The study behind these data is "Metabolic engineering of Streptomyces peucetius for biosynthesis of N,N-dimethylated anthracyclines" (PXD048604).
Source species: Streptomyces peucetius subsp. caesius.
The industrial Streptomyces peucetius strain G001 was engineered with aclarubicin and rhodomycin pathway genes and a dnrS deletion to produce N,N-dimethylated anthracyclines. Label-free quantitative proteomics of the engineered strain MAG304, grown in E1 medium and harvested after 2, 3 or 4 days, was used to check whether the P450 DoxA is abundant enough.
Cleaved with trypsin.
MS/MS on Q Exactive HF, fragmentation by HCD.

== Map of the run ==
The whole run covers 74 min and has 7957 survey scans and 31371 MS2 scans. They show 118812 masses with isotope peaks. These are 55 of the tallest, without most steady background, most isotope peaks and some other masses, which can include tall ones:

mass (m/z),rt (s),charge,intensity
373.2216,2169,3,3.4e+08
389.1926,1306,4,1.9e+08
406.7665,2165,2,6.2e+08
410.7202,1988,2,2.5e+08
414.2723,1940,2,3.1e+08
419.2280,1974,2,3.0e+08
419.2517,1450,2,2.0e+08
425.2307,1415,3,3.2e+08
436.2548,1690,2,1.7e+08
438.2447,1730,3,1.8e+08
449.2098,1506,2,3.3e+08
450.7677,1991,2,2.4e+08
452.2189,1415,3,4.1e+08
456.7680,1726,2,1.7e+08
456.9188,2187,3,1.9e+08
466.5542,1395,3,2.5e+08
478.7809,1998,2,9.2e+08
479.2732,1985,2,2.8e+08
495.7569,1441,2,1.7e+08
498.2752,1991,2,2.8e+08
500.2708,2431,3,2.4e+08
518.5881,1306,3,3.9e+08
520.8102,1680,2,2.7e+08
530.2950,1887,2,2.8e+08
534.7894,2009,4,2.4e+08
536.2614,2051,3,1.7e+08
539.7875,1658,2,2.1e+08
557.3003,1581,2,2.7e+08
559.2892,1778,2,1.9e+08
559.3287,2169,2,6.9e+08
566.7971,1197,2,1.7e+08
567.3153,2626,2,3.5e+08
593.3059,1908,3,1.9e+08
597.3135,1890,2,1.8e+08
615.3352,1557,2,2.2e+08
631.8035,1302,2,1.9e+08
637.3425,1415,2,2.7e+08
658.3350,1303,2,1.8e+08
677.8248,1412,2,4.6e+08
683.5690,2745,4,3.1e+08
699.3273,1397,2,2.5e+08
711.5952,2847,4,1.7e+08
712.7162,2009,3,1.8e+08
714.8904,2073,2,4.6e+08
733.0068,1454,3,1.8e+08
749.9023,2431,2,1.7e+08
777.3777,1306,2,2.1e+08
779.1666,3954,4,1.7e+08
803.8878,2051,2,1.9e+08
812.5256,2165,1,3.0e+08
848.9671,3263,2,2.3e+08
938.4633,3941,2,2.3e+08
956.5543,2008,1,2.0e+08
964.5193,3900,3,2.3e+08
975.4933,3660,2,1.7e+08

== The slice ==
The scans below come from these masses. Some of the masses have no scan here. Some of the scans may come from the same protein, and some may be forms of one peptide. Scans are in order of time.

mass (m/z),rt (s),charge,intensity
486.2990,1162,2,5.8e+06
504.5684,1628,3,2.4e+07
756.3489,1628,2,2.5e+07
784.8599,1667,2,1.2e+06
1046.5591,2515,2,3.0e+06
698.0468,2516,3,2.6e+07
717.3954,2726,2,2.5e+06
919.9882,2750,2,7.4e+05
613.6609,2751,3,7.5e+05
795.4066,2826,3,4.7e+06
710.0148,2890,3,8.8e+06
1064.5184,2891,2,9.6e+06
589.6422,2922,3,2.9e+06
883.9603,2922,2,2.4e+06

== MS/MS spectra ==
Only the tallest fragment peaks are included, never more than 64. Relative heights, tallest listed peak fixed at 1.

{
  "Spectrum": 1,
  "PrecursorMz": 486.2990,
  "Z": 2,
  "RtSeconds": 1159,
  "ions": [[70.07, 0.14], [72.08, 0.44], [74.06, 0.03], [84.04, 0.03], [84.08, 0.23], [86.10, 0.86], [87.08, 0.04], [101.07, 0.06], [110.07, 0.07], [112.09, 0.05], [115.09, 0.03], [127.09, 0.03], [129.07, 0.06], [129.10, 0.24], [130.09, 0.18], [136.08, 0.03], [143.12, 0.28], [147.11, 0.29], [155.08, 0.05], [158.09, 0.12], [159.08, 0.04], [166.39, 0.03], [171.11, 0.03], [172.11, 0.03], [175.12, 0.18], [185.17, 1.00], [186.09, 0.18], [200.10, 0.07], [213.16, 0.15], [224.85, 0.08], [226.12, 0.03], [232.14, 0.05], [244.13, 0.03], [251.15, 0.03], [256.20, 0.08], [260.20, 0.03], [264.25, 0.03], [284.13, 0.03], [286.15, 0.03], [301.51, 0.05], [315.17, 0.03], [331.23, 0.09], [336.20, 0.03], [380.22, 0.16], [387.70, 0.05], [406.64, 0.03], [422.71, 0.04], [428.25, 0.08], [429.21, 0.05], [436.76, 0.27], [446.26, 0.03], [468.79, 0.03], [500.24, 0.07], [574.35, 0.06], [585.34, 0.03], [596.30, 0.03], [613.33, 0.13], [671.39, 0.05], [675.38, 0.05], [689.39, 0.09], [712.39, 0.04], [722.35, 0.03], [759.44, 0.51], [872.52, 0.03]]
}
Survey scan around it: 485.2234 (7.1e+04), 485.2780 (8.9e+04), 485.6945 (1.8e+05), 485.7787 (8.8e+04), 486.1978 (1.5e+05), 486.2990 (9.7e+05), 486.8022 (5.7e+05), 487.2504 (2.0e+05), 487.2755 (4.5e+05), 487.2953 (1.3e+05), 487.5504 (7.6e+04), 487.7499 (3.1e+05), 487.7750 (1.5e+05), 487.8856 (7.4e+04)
Top hit: VIGQKDAIK
Conf.: confident, 99%
Protein: ATP-dependent Clp protease ATP-binding subunit (OGH68_20580, A0ABY6ICN5)
Ion assignments: 72.08 -> imm(V), 84.04 -> imm(Q-NH3), 84.08 -> imm(K-NH3), 86.10 -> imm(L/I), 101.07 -> imm(Q), 129.10 -> y(1)-H2O, 130.09 -> y(1)-NH3, 143.12 -> internal IG-CO, 147.11 -> y(1), 158.09 -> internal GQ-CO, 171.11 -> internal IG, 185.17 -> a(2), 186.09 -> internal GQ, 213.16 -> b(2), 244.13 -> internal KD, 260.20 -> y(2), 315.17 -> internal KDA, 331.23 -> y(3), 380.22 -> y(7)++, 428.25 -> y(4)-H2O, 429.21 -> internal GQKD, 436.76 -> y(8)++, 446.26 -> y(4), 574.35 -> y(5), 712.39 -> b(7), 759.44 -> y(7), 872.52 -> y(8)

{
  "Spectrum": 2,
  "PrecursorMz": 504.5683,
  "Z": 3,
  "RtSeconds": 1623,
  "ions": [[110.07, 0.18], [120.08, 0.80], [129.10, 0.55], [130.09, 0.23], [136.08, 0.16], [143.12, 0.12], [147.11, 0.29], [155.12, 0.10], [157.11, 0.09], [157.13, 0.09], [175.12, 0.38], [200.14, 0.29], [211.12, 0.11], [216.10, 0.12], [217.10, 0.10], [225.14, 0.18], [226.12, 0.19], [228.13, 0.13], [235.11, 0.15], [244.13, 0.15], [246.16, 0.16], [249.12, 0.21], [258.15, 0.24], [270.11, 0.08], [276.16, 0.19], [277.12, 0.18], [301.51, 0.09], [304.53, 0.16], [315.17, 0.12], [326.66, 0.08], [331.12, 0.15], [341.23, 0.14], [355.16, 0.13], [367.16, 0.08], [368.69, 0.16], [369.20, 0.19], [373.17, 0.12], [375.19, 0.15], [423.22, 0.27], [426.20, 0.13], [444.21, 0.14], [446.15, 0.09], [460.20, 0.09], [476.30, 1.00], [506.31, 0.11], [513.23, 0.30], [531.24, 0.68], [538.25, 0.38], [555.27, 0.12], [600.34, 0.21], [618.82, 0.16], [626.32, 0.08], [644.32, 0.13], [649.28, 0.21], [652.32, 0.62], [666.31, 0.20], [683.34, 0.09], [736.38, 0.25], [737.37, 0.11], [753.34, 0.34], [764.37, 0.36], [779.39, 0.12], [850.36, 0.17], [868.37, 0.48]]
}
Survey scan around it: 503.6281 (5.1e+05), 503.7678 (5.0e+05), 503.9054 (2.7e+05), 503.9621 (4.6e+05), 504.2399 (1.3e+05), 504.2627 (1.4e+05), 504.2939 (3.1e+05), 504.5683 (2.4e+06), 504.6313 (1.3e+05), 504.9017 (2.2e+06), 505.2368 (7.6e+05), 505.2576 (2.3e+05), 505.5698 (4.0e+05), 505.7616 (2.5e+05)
Top hit: DKESAIDSQDFEK
Conf.: confident, 99%
Protein: ATP-dependent Clp protease ATP-binding subunit (OGH68_20580, A0ABY6ICN5)
Ion assignments: 120.08 -> imm(F), 129.10 -> y(1)-H2O, 130.09 -> y(1)-NH3, 147.11 -> y(1), 216.10 -> internal SQ, 226.12 -> b(2)-H2O, 244.13 -> b(2), 249.12 -> internal FE-CO, 258.15 -> y(2)-H2O, 276.16 -> y(2), 277.12 -> internal FE, 331.12 -> internal DSQ, 355.16 -> b(3)-H2O, 373.17 -> b(3), 423.22 -> y(3), 444.21 -> internal IDSQ, 446.15 -> internal DSQD, 460.20 -> b(4), 513.23 -> b(5)-H2O, 531.24 -> b(5), 538.25 -> y(4), 644.32 -> b(6), 649.28 -> y(5)-NH3, 666.31 -> y(5), 753.34 -> y(6), 850.36 -> y(7)-H2O, 868.37 -> y(7)

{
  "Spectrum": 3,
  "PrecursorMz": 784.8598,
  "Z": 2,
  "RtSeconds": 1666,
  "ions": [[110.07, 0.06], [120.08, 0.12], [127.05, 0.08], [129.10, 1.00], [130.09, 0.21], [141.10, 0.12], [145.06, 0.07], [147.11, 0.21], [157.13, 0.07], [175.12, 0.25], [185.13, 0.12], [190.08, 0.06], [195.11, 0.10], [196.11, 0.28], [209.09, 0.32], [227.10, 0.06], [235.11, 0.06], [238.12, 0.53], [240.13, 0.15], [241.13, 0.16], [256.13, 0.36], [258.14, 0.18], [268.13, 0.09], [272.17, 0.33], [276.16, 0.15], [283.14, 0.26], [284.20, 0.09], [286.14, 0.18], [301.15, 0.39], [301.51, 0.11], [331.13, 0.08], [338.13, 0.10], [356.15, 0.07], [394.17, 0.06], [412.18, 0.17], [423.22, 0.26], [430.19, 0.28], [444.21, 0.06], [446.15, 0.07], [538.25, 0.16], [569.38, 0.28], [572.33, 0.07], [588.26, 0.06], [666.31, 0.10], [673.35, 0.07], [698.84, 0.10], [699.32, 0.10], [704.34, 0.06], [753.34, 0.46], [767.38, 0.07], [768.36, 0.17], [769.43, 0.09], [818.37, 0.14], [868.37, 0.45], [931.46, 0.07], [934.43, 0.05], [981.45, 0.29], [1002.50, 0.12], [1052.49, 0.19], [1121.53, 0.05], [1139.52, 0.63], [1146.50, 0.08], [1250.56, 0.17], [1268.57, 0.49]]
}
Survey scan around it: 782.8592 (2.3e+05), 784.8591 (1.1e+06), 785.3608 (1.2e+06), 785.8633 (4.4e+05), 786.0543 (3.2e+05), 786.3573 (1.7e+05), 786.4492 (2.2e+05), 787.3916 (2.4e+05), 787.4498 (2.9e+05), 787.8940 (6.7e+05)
Relative to scan 2, this peptide measures about 57.02 Da heavier. Recurring here: that scan's y(1), y(2), y(3), y(4), y(5), y(6) and y(7). Moved by the same mass: scan 2's b(2) to 301.15, b(3) to 430.19, b(5) to 588.26.
Top hit: [Carbamidomethyl]-DKESAIDSQDFEK
Conf.: likely, 80%
Close rivals: D[Carbamidomethyl]KESAIDSQDFEK (unlikely, 5%)
The fragments leave the site open.
Protein: ATP-dependent Clp protease ATP-binding subunit (OGH68_20580, A0ABY6ICN5)
Ion assignments (best match): 120.08 -> imm(F), 129.10 -> y(1)-H2O, 130.09 -> y(1)-NH3, 145.06 -> a(1), 147.11 -> y(1), 157.13 -> internal AI-CO, 185.13 -> internal AI, 258.14 -> y(2)-H2O, 276.16 -> y(2), 283.14 -> b(2)-H2O, 301.15 -> b(2), 331.13 -> internal DSQ, 412.18 -> b(3)-H2O, 423.22 -> y(3), 430.19 -> b(3), 444.21 -> internal IDSQ, 446.15 -> internal DSQD, 538.25 -> y(4), 588.26 -> b(5), 666.31 -> y(5), 698.84 -> y(12)++, 753.34 -> y(6), 868.37 -> y(7), 981.45 -> y(8), 1052.49 -> y(9), 1139.52 -> y(10), 1146.50 -> b(10), 1250.56 -> y(11)-H2O, 1268.57 -> y(11)

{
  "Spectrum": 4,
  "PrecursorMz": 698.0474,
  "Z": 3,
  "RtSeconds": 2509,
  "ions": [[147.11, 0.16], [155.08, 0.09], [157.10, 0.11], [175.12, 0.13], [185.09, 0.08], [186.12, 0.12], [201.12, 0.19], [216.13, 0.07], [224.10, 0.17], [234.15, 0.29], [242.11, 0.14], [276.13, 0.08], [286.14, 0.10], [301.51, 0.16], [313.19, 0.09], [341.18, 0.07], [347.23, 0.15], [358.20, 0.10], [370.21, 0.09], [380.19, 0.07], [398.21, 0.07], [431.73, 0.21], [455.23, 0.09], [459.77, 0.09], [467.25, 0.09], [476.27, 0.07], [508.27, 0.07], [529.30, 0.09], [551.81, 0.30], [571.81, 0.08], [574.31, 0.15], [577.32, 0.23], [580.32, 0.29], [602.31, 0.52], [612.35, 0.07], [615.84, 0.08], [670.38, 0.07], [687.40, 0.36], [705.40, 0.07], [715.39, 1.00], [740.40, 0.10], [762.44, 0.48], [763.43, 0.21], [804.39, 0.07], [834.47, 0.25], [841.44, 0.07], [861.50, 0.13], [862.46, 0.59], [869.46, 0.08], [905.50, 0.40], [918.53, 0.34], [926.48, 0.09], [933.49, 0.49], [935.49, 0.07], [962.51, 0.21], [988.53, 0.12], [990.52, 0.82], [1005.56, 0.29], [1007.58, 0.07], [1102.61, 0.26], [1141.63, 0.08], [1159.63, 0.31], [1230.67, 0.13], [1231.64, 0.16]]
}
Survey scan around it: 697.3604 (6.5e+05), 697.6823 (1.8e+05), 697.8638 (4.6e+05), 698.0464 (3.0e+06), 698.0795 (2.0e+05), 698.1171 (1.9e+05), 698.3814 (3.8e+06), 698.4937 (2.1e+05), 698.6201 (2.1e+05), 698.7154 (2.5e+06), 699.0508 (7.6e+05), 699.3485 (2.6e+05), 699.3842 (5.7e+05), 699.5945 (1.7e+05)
Top hit: RPGGSFIFAGPSGVGKTELSK
Conf.: confident, 99%
Protein: ATP-dependent Clp protease ATP-binding subunit (OGH68_20580, A0ABY6ICN5)
Ion assignments: 147.11 -> y(1), 155.08 -> internal PG, 157.10 -> internal GV, 185.09 -> internal PS, 186.12 -> internal GK, 201.12 -> internal LS, 216.13 -> y(2)-H2O, 224.10 -> internal GPS-H2O, 234.15 -> y(2), 242.11 -> internal GPS, 276.13 -> internal FAG, 341.18 -> internal PSGV, 347.23 -> y(3), 358.20 -> b(7)++, 398.21 -> internal PSGVG, 431.73 -> b(8)++, 455.23 -> b(5), 459.77 -> y(9)++, 467.25 -> b(9)++, 476.27 -> y(4), 551.81 -> y(11)++, 571.81 -> y(12)-NH3++, 574.31 -> a(6), 577.32 -> y(5), 580.32 -> y(12)++, 602.31 -> b(6), 615.84 -> y(13)++, 687.40 -> y(6)-H2O, 715.39 -> b(7), 762.44 -> y(7), 834.47 -> a(8), 861.50 -> y(8), 862.46 -> b(8), 905.50 -> a(9), 918.53 -> y(9), 933.49 -> b(9), 988.53 -> y(10)-NH3, 990.52 -> b(10), 1005.56 -> y(10), 1102.61 -> y(11), 1141.63 -> y(12)-H2O, 1159.63 -> y(12), 1230.67 -> y(13)

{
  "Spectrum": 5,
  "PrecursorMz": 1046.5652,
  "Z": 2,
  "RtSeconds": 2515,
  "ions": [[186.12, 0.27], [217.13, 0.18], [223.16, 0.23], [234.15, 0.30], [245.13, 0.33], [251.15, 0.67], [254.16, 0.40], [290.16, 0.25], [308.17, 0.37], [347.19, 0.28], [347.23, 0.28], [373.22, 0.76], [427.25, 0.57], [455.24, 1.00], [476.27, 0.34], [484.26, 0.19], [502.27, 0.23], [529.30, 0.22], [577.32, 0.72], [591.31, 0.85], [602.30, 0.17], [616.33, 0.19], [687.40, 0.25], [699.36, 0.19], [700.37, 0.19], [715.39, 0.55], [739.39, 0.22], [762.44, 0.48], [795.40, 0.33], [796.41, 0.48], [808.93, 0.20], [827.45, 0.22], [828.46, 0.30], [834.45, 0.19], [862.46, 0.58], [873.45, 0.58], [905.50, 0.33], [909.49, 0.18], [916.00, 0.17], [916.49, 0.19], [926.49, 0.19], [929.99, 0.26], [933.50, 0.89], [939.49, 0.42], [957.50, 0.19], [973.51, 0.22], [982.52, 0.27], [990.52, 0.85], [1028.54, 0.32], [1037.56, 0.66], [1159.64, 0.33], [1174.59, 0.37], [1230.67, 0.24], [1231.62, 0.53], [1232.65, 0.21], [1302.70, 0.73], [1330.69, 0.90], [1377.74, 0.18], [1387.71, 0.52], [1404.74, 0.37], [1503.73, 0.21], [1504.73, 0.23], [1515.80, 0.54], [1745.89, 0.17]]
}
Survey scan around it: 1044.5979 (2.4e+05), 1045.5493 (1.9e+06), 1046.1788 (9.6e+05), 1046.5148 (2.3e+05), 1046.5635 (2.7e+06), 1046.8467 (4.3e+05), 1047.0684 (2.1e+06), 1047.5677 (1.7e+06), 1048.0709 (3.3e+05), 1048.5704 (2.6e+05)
The same neutral mass as scan 4, in a different charge state and at about the same time. Shared peaks include scan 4's b(10), y(2), y(3), y(4), y(5), y(7), y(12) and y(13).
Top hit: RPGGSFIFAGPSGVGKTELSK
Conf.: confident, 99%
Protein: ATP-dependent Clp protease ATP-binding subunit (OGH68_20580, A0ABY6ICN5)
Ion assignments: 186.12 -> internal GK, 234.15 -> y(2), 254.16 -> b(2), 347.23 -> y(3), 455.24 -> b(5), 476.27 -> y(4), 577.32 -> y(5), 602.30 -> b(6), 687.40 -> y(6)-H2O, 715.39 -> b(7), 762.44 -> y(7), 808.93 -> b(17)++, 862.46 -> b(8), 873.45 -> b(18)++, 905.50 -> a(9), 929.99 -> b(19)++, 933.50 -> b(9), 973.51 -> b(20)++, 990.52 -> b(10), 1037.56 -> prec-H2O++, 1159.64 -> y(12), 1174.59 -> b(12), 1230.67 -> y(13), 1231.62 -> b(13), 1302.70 -> a(14), 1330.69 -> b(14), 1377.74 -> y(14), 1387.71 -> b(15), 1515.80 -> b(16), 1745.89 -> b(18)

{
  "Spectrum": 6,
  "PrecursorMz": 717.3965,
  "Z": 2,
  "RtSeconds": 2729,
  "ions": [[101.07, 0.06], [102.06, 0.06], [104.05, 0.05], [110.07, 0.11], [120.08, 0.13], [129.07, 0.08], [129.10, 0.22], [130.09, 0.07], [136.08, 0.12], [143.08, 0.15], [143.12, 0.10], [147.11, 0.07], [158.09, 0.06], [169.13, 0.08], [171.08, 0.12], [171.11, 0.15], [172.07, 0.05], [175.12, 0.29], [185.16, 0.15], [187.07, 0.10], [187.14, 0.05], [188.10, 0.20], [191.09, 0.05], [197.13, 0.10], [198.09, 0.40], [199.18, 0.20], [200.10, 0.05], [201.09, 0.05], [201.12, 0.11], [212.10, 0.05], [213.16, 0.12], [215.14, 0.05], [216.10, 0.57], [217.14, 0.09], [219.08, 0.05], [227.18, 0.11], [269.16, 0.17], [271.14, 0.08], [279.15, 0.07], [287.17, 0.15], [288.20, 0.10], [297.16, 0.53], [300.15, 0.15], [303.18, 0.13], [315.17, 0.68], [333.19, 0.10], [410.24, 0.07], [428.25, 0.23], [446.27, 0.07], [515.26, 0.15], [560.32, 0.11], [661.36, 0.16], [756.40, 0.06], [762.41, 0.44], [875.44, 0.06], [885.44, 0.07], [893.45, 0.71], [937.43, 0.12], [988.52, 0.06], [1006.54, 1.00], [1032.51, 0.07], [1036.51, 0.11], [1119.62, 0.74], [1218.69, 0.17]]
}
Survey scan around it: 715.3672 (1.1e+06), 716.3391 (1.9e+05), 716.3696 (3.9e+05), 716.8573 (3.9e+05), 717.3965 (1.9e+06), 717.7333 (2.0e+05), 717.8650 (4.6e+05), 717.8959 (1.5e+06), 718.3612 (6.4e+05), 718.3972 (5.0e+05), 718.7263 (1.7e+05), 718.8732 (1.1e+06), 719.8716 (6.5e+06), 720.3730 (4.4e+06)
Top hit: NTVIIMTTNLGTR
Conf.: confident, 99%
Protein: ATP-dependent Clp protease ATP-binding subunit (OGH68_20580, A0ABY6ICN5)
Ion assignments: 104.05 -> imm(M), 143.12 -> internal LG-CO, 158.09 -> y(1)-NH3, 171.11 -> internal LG, 175.12 -> y(1), 185.16 -> internal VI-CO, 188.10 -> a(2), 198.09 -> b(2)-H2O, 199.18 -> internal II-CO, 201.12 -> internal TV, 213.16 -> internal VI, 216.10 -> b(2), 227.18 -> internal II, 287.17 -> a(3), 297.16 -> b(3)-H2O, 315.17 -> b(3), 333.19 -> y(3), 410.24 -> b(4)-H2O, 428.25 -> b(4), 446.27 -> y(4), 560.32 -> y(5), 661.36 -> y(6), 756.40 -> b(7)-NH3, 762.41 -> y(7), 875.44 -> y(8)-H2O, 893.45 -> y(8), 988.52 -> b(9), 1006.54 -> y(9), 1119.62 -> y(10), 1218.69 -> y(11)

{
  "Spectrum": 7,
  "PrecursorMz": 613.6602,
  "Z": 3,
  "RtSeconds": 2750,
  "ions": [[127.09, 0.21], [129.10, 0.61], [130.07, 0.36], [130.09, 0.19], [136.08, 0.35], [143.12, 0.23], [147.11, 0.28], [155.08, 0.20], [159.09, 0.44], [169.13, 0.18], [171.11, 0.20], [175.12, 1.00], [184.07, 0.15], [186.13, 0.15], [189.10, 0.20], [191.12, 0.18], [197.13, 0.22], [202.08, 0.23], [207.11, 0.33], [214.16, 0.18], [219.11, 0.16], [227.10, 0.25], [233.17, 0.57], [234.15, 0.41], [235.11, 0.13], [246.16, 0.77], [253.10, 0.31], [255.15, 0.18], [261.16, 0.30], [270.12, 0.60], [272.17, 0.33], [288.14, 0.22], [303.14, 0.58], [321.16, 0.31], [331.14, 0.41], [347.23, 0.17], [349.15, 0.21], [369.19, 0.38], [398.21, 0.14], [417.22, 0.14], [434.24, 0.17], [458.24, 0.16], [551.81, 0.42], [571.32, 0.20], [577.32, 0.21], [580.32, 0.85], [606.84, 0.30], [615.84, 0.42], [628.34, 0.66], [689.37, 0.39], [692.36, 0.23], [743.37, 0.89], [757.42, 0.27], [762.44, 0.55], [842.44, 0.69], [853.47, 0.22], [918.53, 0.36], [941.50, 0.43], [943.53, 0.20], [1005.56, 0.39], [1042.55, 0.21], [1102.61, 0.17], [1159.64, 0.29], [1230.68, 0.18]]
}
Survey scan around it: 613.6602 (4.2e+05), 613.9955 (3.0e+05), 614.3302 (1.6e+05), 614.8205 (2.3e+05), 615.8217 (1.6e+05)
Relative to scan 5, the neutral mass is about 253.16 Da lighter. Shared peaks include that scan's y(2), y(3), y(5), y(7), y(12) and y(13). Shifted by that mass: scan 5's b(5) to 202.08 (b(3) here), b(6) to 349.15 (b(4) here).
Top hit: GGSFIFAGPSGVGKTELSK
Conf.: confident, 99%
Protein: ATP-dependent Clp protease ATP-binding subunit (OGH68_20580, A0ABY6ICN5)
Ion assignments: 129.10 -> y(1)-H2O, 130.09 -> y(1)-NH3, 147.11 -> y(1), 184.07 -> b(3)-H2O, 202.08 -> b(3), 234.15 -> y(2), 321.16 -> a(4), 331.14 -> b(4)-H2O, 347.23 -> y(3), 349.15 -> b(4), 398.21 -> internal PSGVG, 551.81 -> y(11)++, 571.32 -> y(12)-H2O++, 577.32 -> y(5), 580.32 -> y(12)++, 606.84 -> y(13)-H2O++, 615.84 -> y(13)++, 689.37 -> y(14)++, 762.44 -> y(7), 918.53 -> y(9), 1005.56 -> y(10), 1102.61 -> y(11), 1159.64 -> y(12), 1230.68 -> y(13)

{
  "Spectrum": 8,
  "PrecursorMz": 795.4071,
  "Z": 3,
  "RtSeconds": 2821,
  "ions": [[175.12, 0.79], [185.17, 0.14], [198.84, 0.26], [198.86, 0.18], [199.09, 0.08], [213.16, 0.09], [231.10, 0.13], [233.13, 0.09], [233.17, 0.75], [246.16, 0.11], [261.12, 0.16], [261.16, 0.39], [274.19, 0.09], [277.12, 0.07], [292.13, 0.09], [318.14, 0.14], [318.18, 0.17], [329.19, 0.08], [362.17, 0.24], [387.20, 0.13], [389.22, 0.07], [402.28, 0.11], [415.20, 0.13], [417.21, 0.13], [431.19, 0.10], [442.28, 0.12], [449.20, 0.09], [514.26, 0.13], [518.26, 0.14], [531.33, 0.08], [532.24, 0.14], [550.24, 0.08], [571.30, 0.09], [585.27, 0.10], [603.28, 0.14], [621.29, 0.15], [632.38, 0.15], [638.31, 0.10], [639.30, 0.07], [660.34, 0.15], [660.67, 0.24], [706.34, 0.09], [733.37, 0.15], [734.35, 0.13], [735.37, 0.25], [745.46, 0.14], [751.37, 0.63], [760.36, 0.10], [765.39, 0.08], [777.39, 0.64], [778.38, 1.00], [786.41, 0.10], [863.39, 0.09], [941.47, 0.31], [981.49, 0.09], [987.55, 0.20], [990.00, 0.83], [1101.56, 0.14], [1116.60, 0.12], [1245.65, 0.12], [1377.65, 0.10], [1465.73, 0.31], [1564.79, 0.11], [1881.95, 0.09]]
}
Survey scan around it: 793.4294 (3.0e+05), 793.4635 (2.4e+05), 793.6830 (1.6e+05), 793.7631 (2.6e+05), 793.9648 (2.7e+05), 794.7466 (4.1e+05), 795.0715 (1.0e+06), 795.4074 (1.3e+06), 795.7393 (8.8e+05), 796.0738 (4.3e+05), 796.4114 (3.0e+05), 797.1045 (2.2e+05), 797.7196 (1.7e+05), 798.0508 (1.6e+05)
Top hit: LFGSPPGYVGYEEGGQLTEKVR picked at isotope +1
Conf.: confident, 99%
Protein: ATP-dependent Clp protease ATP-binding subunit (OGH68_20580, A0ABY6ICN5)
Ion assignments: 175.12 -> y(1), 231.10 -> internal TE, 233.17 -> a(2), 261.16 -> b(2), 274.19 -> y(2), 292.13 -> internal FGS, 318.14 -> internal PGY, 318.18 -> b(3), 387.20 -> b(4)-H2O, 402.28 -> y(3), 415.20 -> internal PPGY, 417.21 -> internal PGYV, 449.20 -> internal VGYE, 531.33 -> y(4), 632.38 -> y(5), 733.37 -> y(13)++, 745.46 -> y(6), 941.47 -> y(17)++, 981.49 -> y(18)-NH3++, 987.55 -> y(9), 990.00 -> y(18)++, 1116.60 -> y(10), 1245.65 -> y(11), 1465.73 -> y(13), 1564.79 -> y(14), 1881.95 -> y(17)

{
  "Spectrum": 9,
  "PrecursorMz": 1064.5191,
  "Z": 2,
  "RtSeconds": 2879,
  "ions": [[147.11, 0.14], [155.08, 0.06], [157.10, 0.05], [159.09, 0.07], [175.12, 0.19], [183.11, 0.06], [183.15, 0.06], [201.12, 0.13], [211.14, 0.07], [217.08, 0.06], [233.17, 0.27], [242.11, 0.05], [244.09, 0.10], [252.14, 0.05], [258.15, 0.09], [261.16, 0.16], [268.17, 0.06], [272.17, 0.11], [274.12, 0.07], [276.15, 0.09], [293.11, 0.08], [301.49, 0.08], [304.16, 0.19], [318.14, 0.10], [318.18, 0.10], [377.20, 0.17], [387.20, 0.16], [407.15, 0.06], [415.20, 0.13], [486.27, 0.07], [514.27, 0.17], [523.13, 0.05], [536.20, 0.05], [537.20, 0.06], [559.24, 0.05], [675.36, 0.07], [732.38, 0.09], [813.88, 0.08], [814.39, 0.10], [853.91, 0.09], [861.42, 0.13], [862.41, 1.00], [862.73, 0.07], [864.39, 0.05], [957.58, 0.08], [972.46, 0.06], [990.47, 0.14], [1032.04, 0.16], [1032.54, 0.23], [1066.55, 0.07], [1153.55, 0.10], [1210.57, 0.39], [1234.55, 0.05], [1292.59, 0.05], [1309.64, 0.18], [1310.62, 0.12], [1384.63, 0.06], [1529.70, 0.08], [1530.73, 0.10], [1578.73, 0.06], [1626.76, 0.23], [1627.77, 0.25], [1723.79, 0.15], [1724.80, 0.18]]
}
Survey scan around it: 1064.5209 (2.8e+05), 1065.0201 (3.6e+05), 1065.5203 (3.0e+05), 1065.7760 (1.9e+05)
Top hit: LFGSPPGYVGYEEGGQLTEK
Conf.: confident, 99%
Protein: ATP-dependent Clp protease ATP-binding subunit (OGH68_20580, A0ABY6ICN5)
Ion assignments: 147.11 -> y(1), 155.08 -> internal PG, 157.10 -> internal VG, 233.17 -> a(2), 242.11 -> internal GSP, 244.09 -> internal EGG, 252.14 -> internal PPG, 258.15 -> y(2)-H2O, 261.16 -> b(2), 276.15 -> y(2), 293.11 -> internal YE, 318.14 -> internal PGY, 318.18 -> b(3), 377.20 -> y(3), 387.20 -> b(4)-H2O, 415.20 -> internal PPGY, 514.27 -> internal PPGYV, 675.36 -> y(6), 732.38 -> y(7), 813.88 -> y(15)++, 814.39 -> y(15)++ M+1, 853.91 -> y(16)-NH3++, 861.42 -> y(8), 862.41 -> y(16)++, 972.46 -> y(9)-H2O, 990.47 -> y(9), 1153.55 -> y(10), 1210.57 -> y(11), 1292.59 -> y(12)-NH3, 1309.64 -> y(12), 1529.70 -> y(14), 1626.76 -> y(15), 1627.77 -> y(15) M+1, 1723.79 -> y(16), 1724.80 -> y(16) M+1

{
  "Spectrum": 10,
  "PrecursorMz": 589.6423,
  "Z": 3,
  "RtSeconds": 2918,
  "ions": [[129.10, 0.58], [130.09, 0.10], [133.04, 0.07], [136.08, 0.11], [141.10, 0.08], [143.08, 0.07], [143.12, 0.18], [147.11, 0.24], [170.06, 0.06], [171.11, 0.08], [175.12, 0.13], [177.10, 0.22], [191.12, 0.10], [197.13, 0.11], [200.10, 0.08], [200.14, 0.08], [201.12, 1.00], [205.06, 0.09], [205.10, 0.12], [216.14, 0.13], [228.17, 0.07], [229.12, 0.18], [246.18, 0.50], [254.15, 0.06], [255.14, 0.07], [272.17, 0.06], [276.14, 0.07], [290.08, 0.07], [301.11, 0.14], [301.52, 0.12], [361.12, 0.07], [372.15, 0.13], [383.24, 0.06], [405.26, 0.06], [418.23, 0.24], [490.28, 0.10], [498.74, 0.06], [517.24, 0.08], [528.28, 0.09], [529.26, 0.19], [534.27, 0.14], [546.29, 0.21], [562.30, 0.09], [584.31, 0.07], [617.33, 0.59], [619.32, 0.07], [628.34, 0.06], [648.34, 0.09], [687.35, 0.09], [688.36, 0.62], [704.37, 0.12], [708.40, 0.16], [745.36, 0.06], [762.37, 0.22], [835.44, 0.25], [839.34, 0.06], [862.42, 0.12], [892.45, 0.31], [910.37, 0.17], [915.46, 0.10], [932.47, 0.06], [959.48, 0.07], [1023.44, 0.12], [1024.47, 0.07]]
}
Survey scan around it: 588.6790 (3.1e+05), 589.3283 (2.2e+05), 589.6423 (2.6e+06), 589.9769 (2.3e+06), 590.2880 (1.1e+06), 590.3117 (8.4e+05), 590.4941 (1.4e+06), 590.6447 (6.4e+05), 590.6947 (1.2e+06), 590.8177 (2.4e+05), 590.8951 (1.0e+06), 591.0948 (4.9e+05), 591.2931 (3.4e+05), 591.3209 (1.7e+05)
Top hit: DISKGFNLGFAAQGDVK
Conf.: confident, 99%
Protein: ATP-dependent Clp protease ATP-binding subunit (OGH68_20580, A0ABY6ICN5)
Ion assignments: 129.10 -> y(1)-H2O, 130.09 -> y(1)-NH3, 143.08 -> internal AA, 143.12 -> internal LG-CO, 147.11 -> y(1), 171.11 -> internal LG, 177.10 -> internal GF-CO, 200.10 -> internal AQ, 201.12 -> a(2), 205.10 -> internal GF, 216.14 -> internal SK, 228.17 -> y(2)-H2O, 229.12 -> b(2), 246.18 -> y(2), 276.14 -> internal GFA, 301.11 -> internal QGD, 372.15 -> internal AQGD, 418.23 -> y(4), 528.28 -> y(5)-H2O, 529.26 -> y(5)-NH3, 546.29 -> y(5), 617.33 -> y(6), 648.34 -> b(6), 688.36 -> y(7), 745.36 -> b(7)-NH3, 762.37 -> b(7), 835.44 -> y(8), 892.45 -> y(9), 915.46 -> b(9)-NH3, 932.47 -> b(9)

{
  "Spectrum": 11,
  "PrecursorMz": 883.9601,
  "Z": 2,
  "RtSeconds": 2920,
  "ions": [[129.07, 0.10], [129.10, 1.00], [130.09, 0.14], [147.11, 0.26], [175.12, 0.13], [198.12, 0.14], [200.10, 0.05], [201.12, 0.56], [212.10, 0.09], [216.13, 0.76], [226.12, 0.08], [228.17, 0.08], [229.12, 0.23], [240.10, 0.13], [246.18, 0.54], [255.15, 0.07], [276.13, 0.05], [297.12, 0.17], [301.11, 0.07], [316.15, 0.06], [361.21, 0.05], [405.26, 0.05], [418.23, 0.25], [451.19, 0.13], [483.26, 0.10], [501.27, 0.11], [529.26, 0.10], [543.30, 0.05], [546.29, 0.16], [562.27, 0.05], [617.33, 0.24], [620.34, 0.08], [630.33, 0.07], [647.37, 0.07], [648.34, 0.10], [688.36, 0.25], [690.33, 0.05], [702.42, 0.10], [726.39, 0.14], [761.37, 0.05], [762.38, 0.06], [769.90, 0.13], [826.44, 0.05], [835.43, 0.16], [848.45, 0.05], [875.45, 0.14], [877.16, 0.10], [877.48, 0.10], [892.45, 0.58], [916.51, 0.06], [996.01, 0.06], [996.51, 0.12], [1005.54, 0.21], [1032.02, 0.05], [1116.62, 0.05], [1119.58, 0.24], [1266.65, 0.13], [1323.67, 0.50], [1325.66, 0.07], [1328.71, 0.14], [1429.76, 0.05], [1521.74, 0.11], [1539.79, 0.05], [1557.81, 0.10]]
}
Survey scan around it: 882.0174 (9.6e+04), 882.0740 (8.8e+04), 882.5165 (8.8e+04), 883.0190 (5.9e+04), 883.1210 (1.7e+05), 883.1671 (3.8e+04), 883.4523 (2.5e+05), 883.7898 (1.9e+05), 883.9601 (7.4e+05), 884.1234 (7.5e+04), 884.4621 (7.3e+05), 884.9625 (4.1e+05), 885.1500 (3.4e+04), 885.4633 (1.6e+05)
The same neutral mass as scan 10, in a different charge state and at about the same time. Shared peaks include that scan's y(1), y(2), y(4), y(5), y(6), y(7), y(8) and y(9).
Top hit: DISKGFNLGFAAQGDVK
Conf.: confident, 99%
Protein: ATP-dependent Clp protease ATP-binding subunit (OGH68_20580, A0ABY6ICN5)
Ion assignments: 129.10 -> y(1)-H2O, 130.09 -> y(1)-NH3, 147.11 -> y(1), 198.12 -> internal SK-H2O, 200.10 -> internal AQ, 201.12 -> a(2), 216.13 -> internal SK, 228.17 -> y(2)-H2O, 229.12 -> b(2), 246.18 -> y(2), 276.13 -> internal GFA, 301.11 -> internal QGD, 316.15 -> b(3), 418.23 -> y(4), 483.26 -> b(5)-H2O, 501.27 -> b(5), 529.26 -> y(5)-NH3, 546.29 -> y(5), 617.33 -> y(6), 630.33 -> b(6)-H2O, 688.36 -> y(7), 726.39 -> y(14)++, 761.37 -> b(15)++, 762.38 -> b(7), 769.90 -> y(15)++, 826.44 -> y(16)++, 835.43 -> y(8), 892.45 -> y(9), 1005.54 -> y(10), 1119.58 -> y(11), 1266.65 -> y(12), 1323.67 -> y(13), 1521.74 -> b(15)

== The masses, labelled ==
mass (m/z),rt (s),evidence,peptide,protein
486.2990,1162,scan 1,VIGQKDAIK,ATP-dependent Clp protease ATP-binding subunit (A0ABY6ICN5)
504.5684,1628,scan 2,DKESAIDSQDFEK,ATP-dependent Clp protease ATP-binding subunit (A0ABY6ICN5)
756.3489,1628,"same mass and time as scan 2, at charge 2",DKESAIDSQDFEK,ATP-dependent Clp protease ATP-binding subunit (A0ABY6ICN5)
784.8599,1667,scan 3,[Carbamidomethyl]-DKESAIDSQDFEK (site uncertain),ATP-dependent Clp protease ATP-binding subunit (A0ABY6ICN5)
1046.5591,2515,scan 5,RPGGSFIFAGPSGVGKTELSK,ATP-dependent Clp protease ATP-binding subunit (A0ABY6ICN5)
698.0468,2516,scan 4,RPGGSFIFAGPSGVGKTELSK,ATP-dependent Clp protease ATP-binding subunit (A0ABY6ICN5)
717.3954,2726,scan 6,NTVIIMTTNLGTR,ATP-dependent Clp protease ATP-binding subunit (A0ABY6ICN5)
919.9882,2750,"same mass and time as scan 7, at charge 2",GGSFIFAGPSGVGKTELSK,ATP-dependent Clp protease ATP-binding subunit (A0ABY6ICN5)
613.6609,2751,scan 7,GGSFIFAGPSGVGKTELSK,ATP-dependent Clp protease ATP-binding subunit (A0ABY6ICN5)
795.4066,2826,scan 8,LFGSPPGYVGYEEGGQLTEKVR picked at isotope +1,ATP-dependent Clp protease ATP-binding subunit (A0ABY6ICN5)
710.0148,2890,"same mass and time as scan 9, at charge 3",LFGSPPGYVGYEEGGQLTEK,ATP-dependent Clp protease ATP-binding subunit (A0ABY6ICN5)
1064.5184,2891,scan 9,LFGSPPGYVGYEEGGQLTEK,ATP-dependent Clp protease ATP-binding subunit (A0ABY6ICN5)
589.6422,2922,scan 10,DISKGFNLGFAAQGDVK,ATP-dependent Clp protease ATP-binding subunit (A0ABY6ICN5)
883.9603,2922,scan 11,DISKGFNLGFAAQGDVK,ATP-dependent Clp protease ATP-binding subunit (A0ABY6ICN5)

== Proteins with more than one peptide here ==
- Scans 1, 2, 3, 4, 5, 6, 7, 8, 9, 10 and 11: 8 peptides of ATP-dependent Clp protease ATP-binding subunit (OGH68_20580, A0ABY6ICN5). These scans cover residues 430-442, 514-522, 540-560, 590-611 and 655-684 of its 841 residues.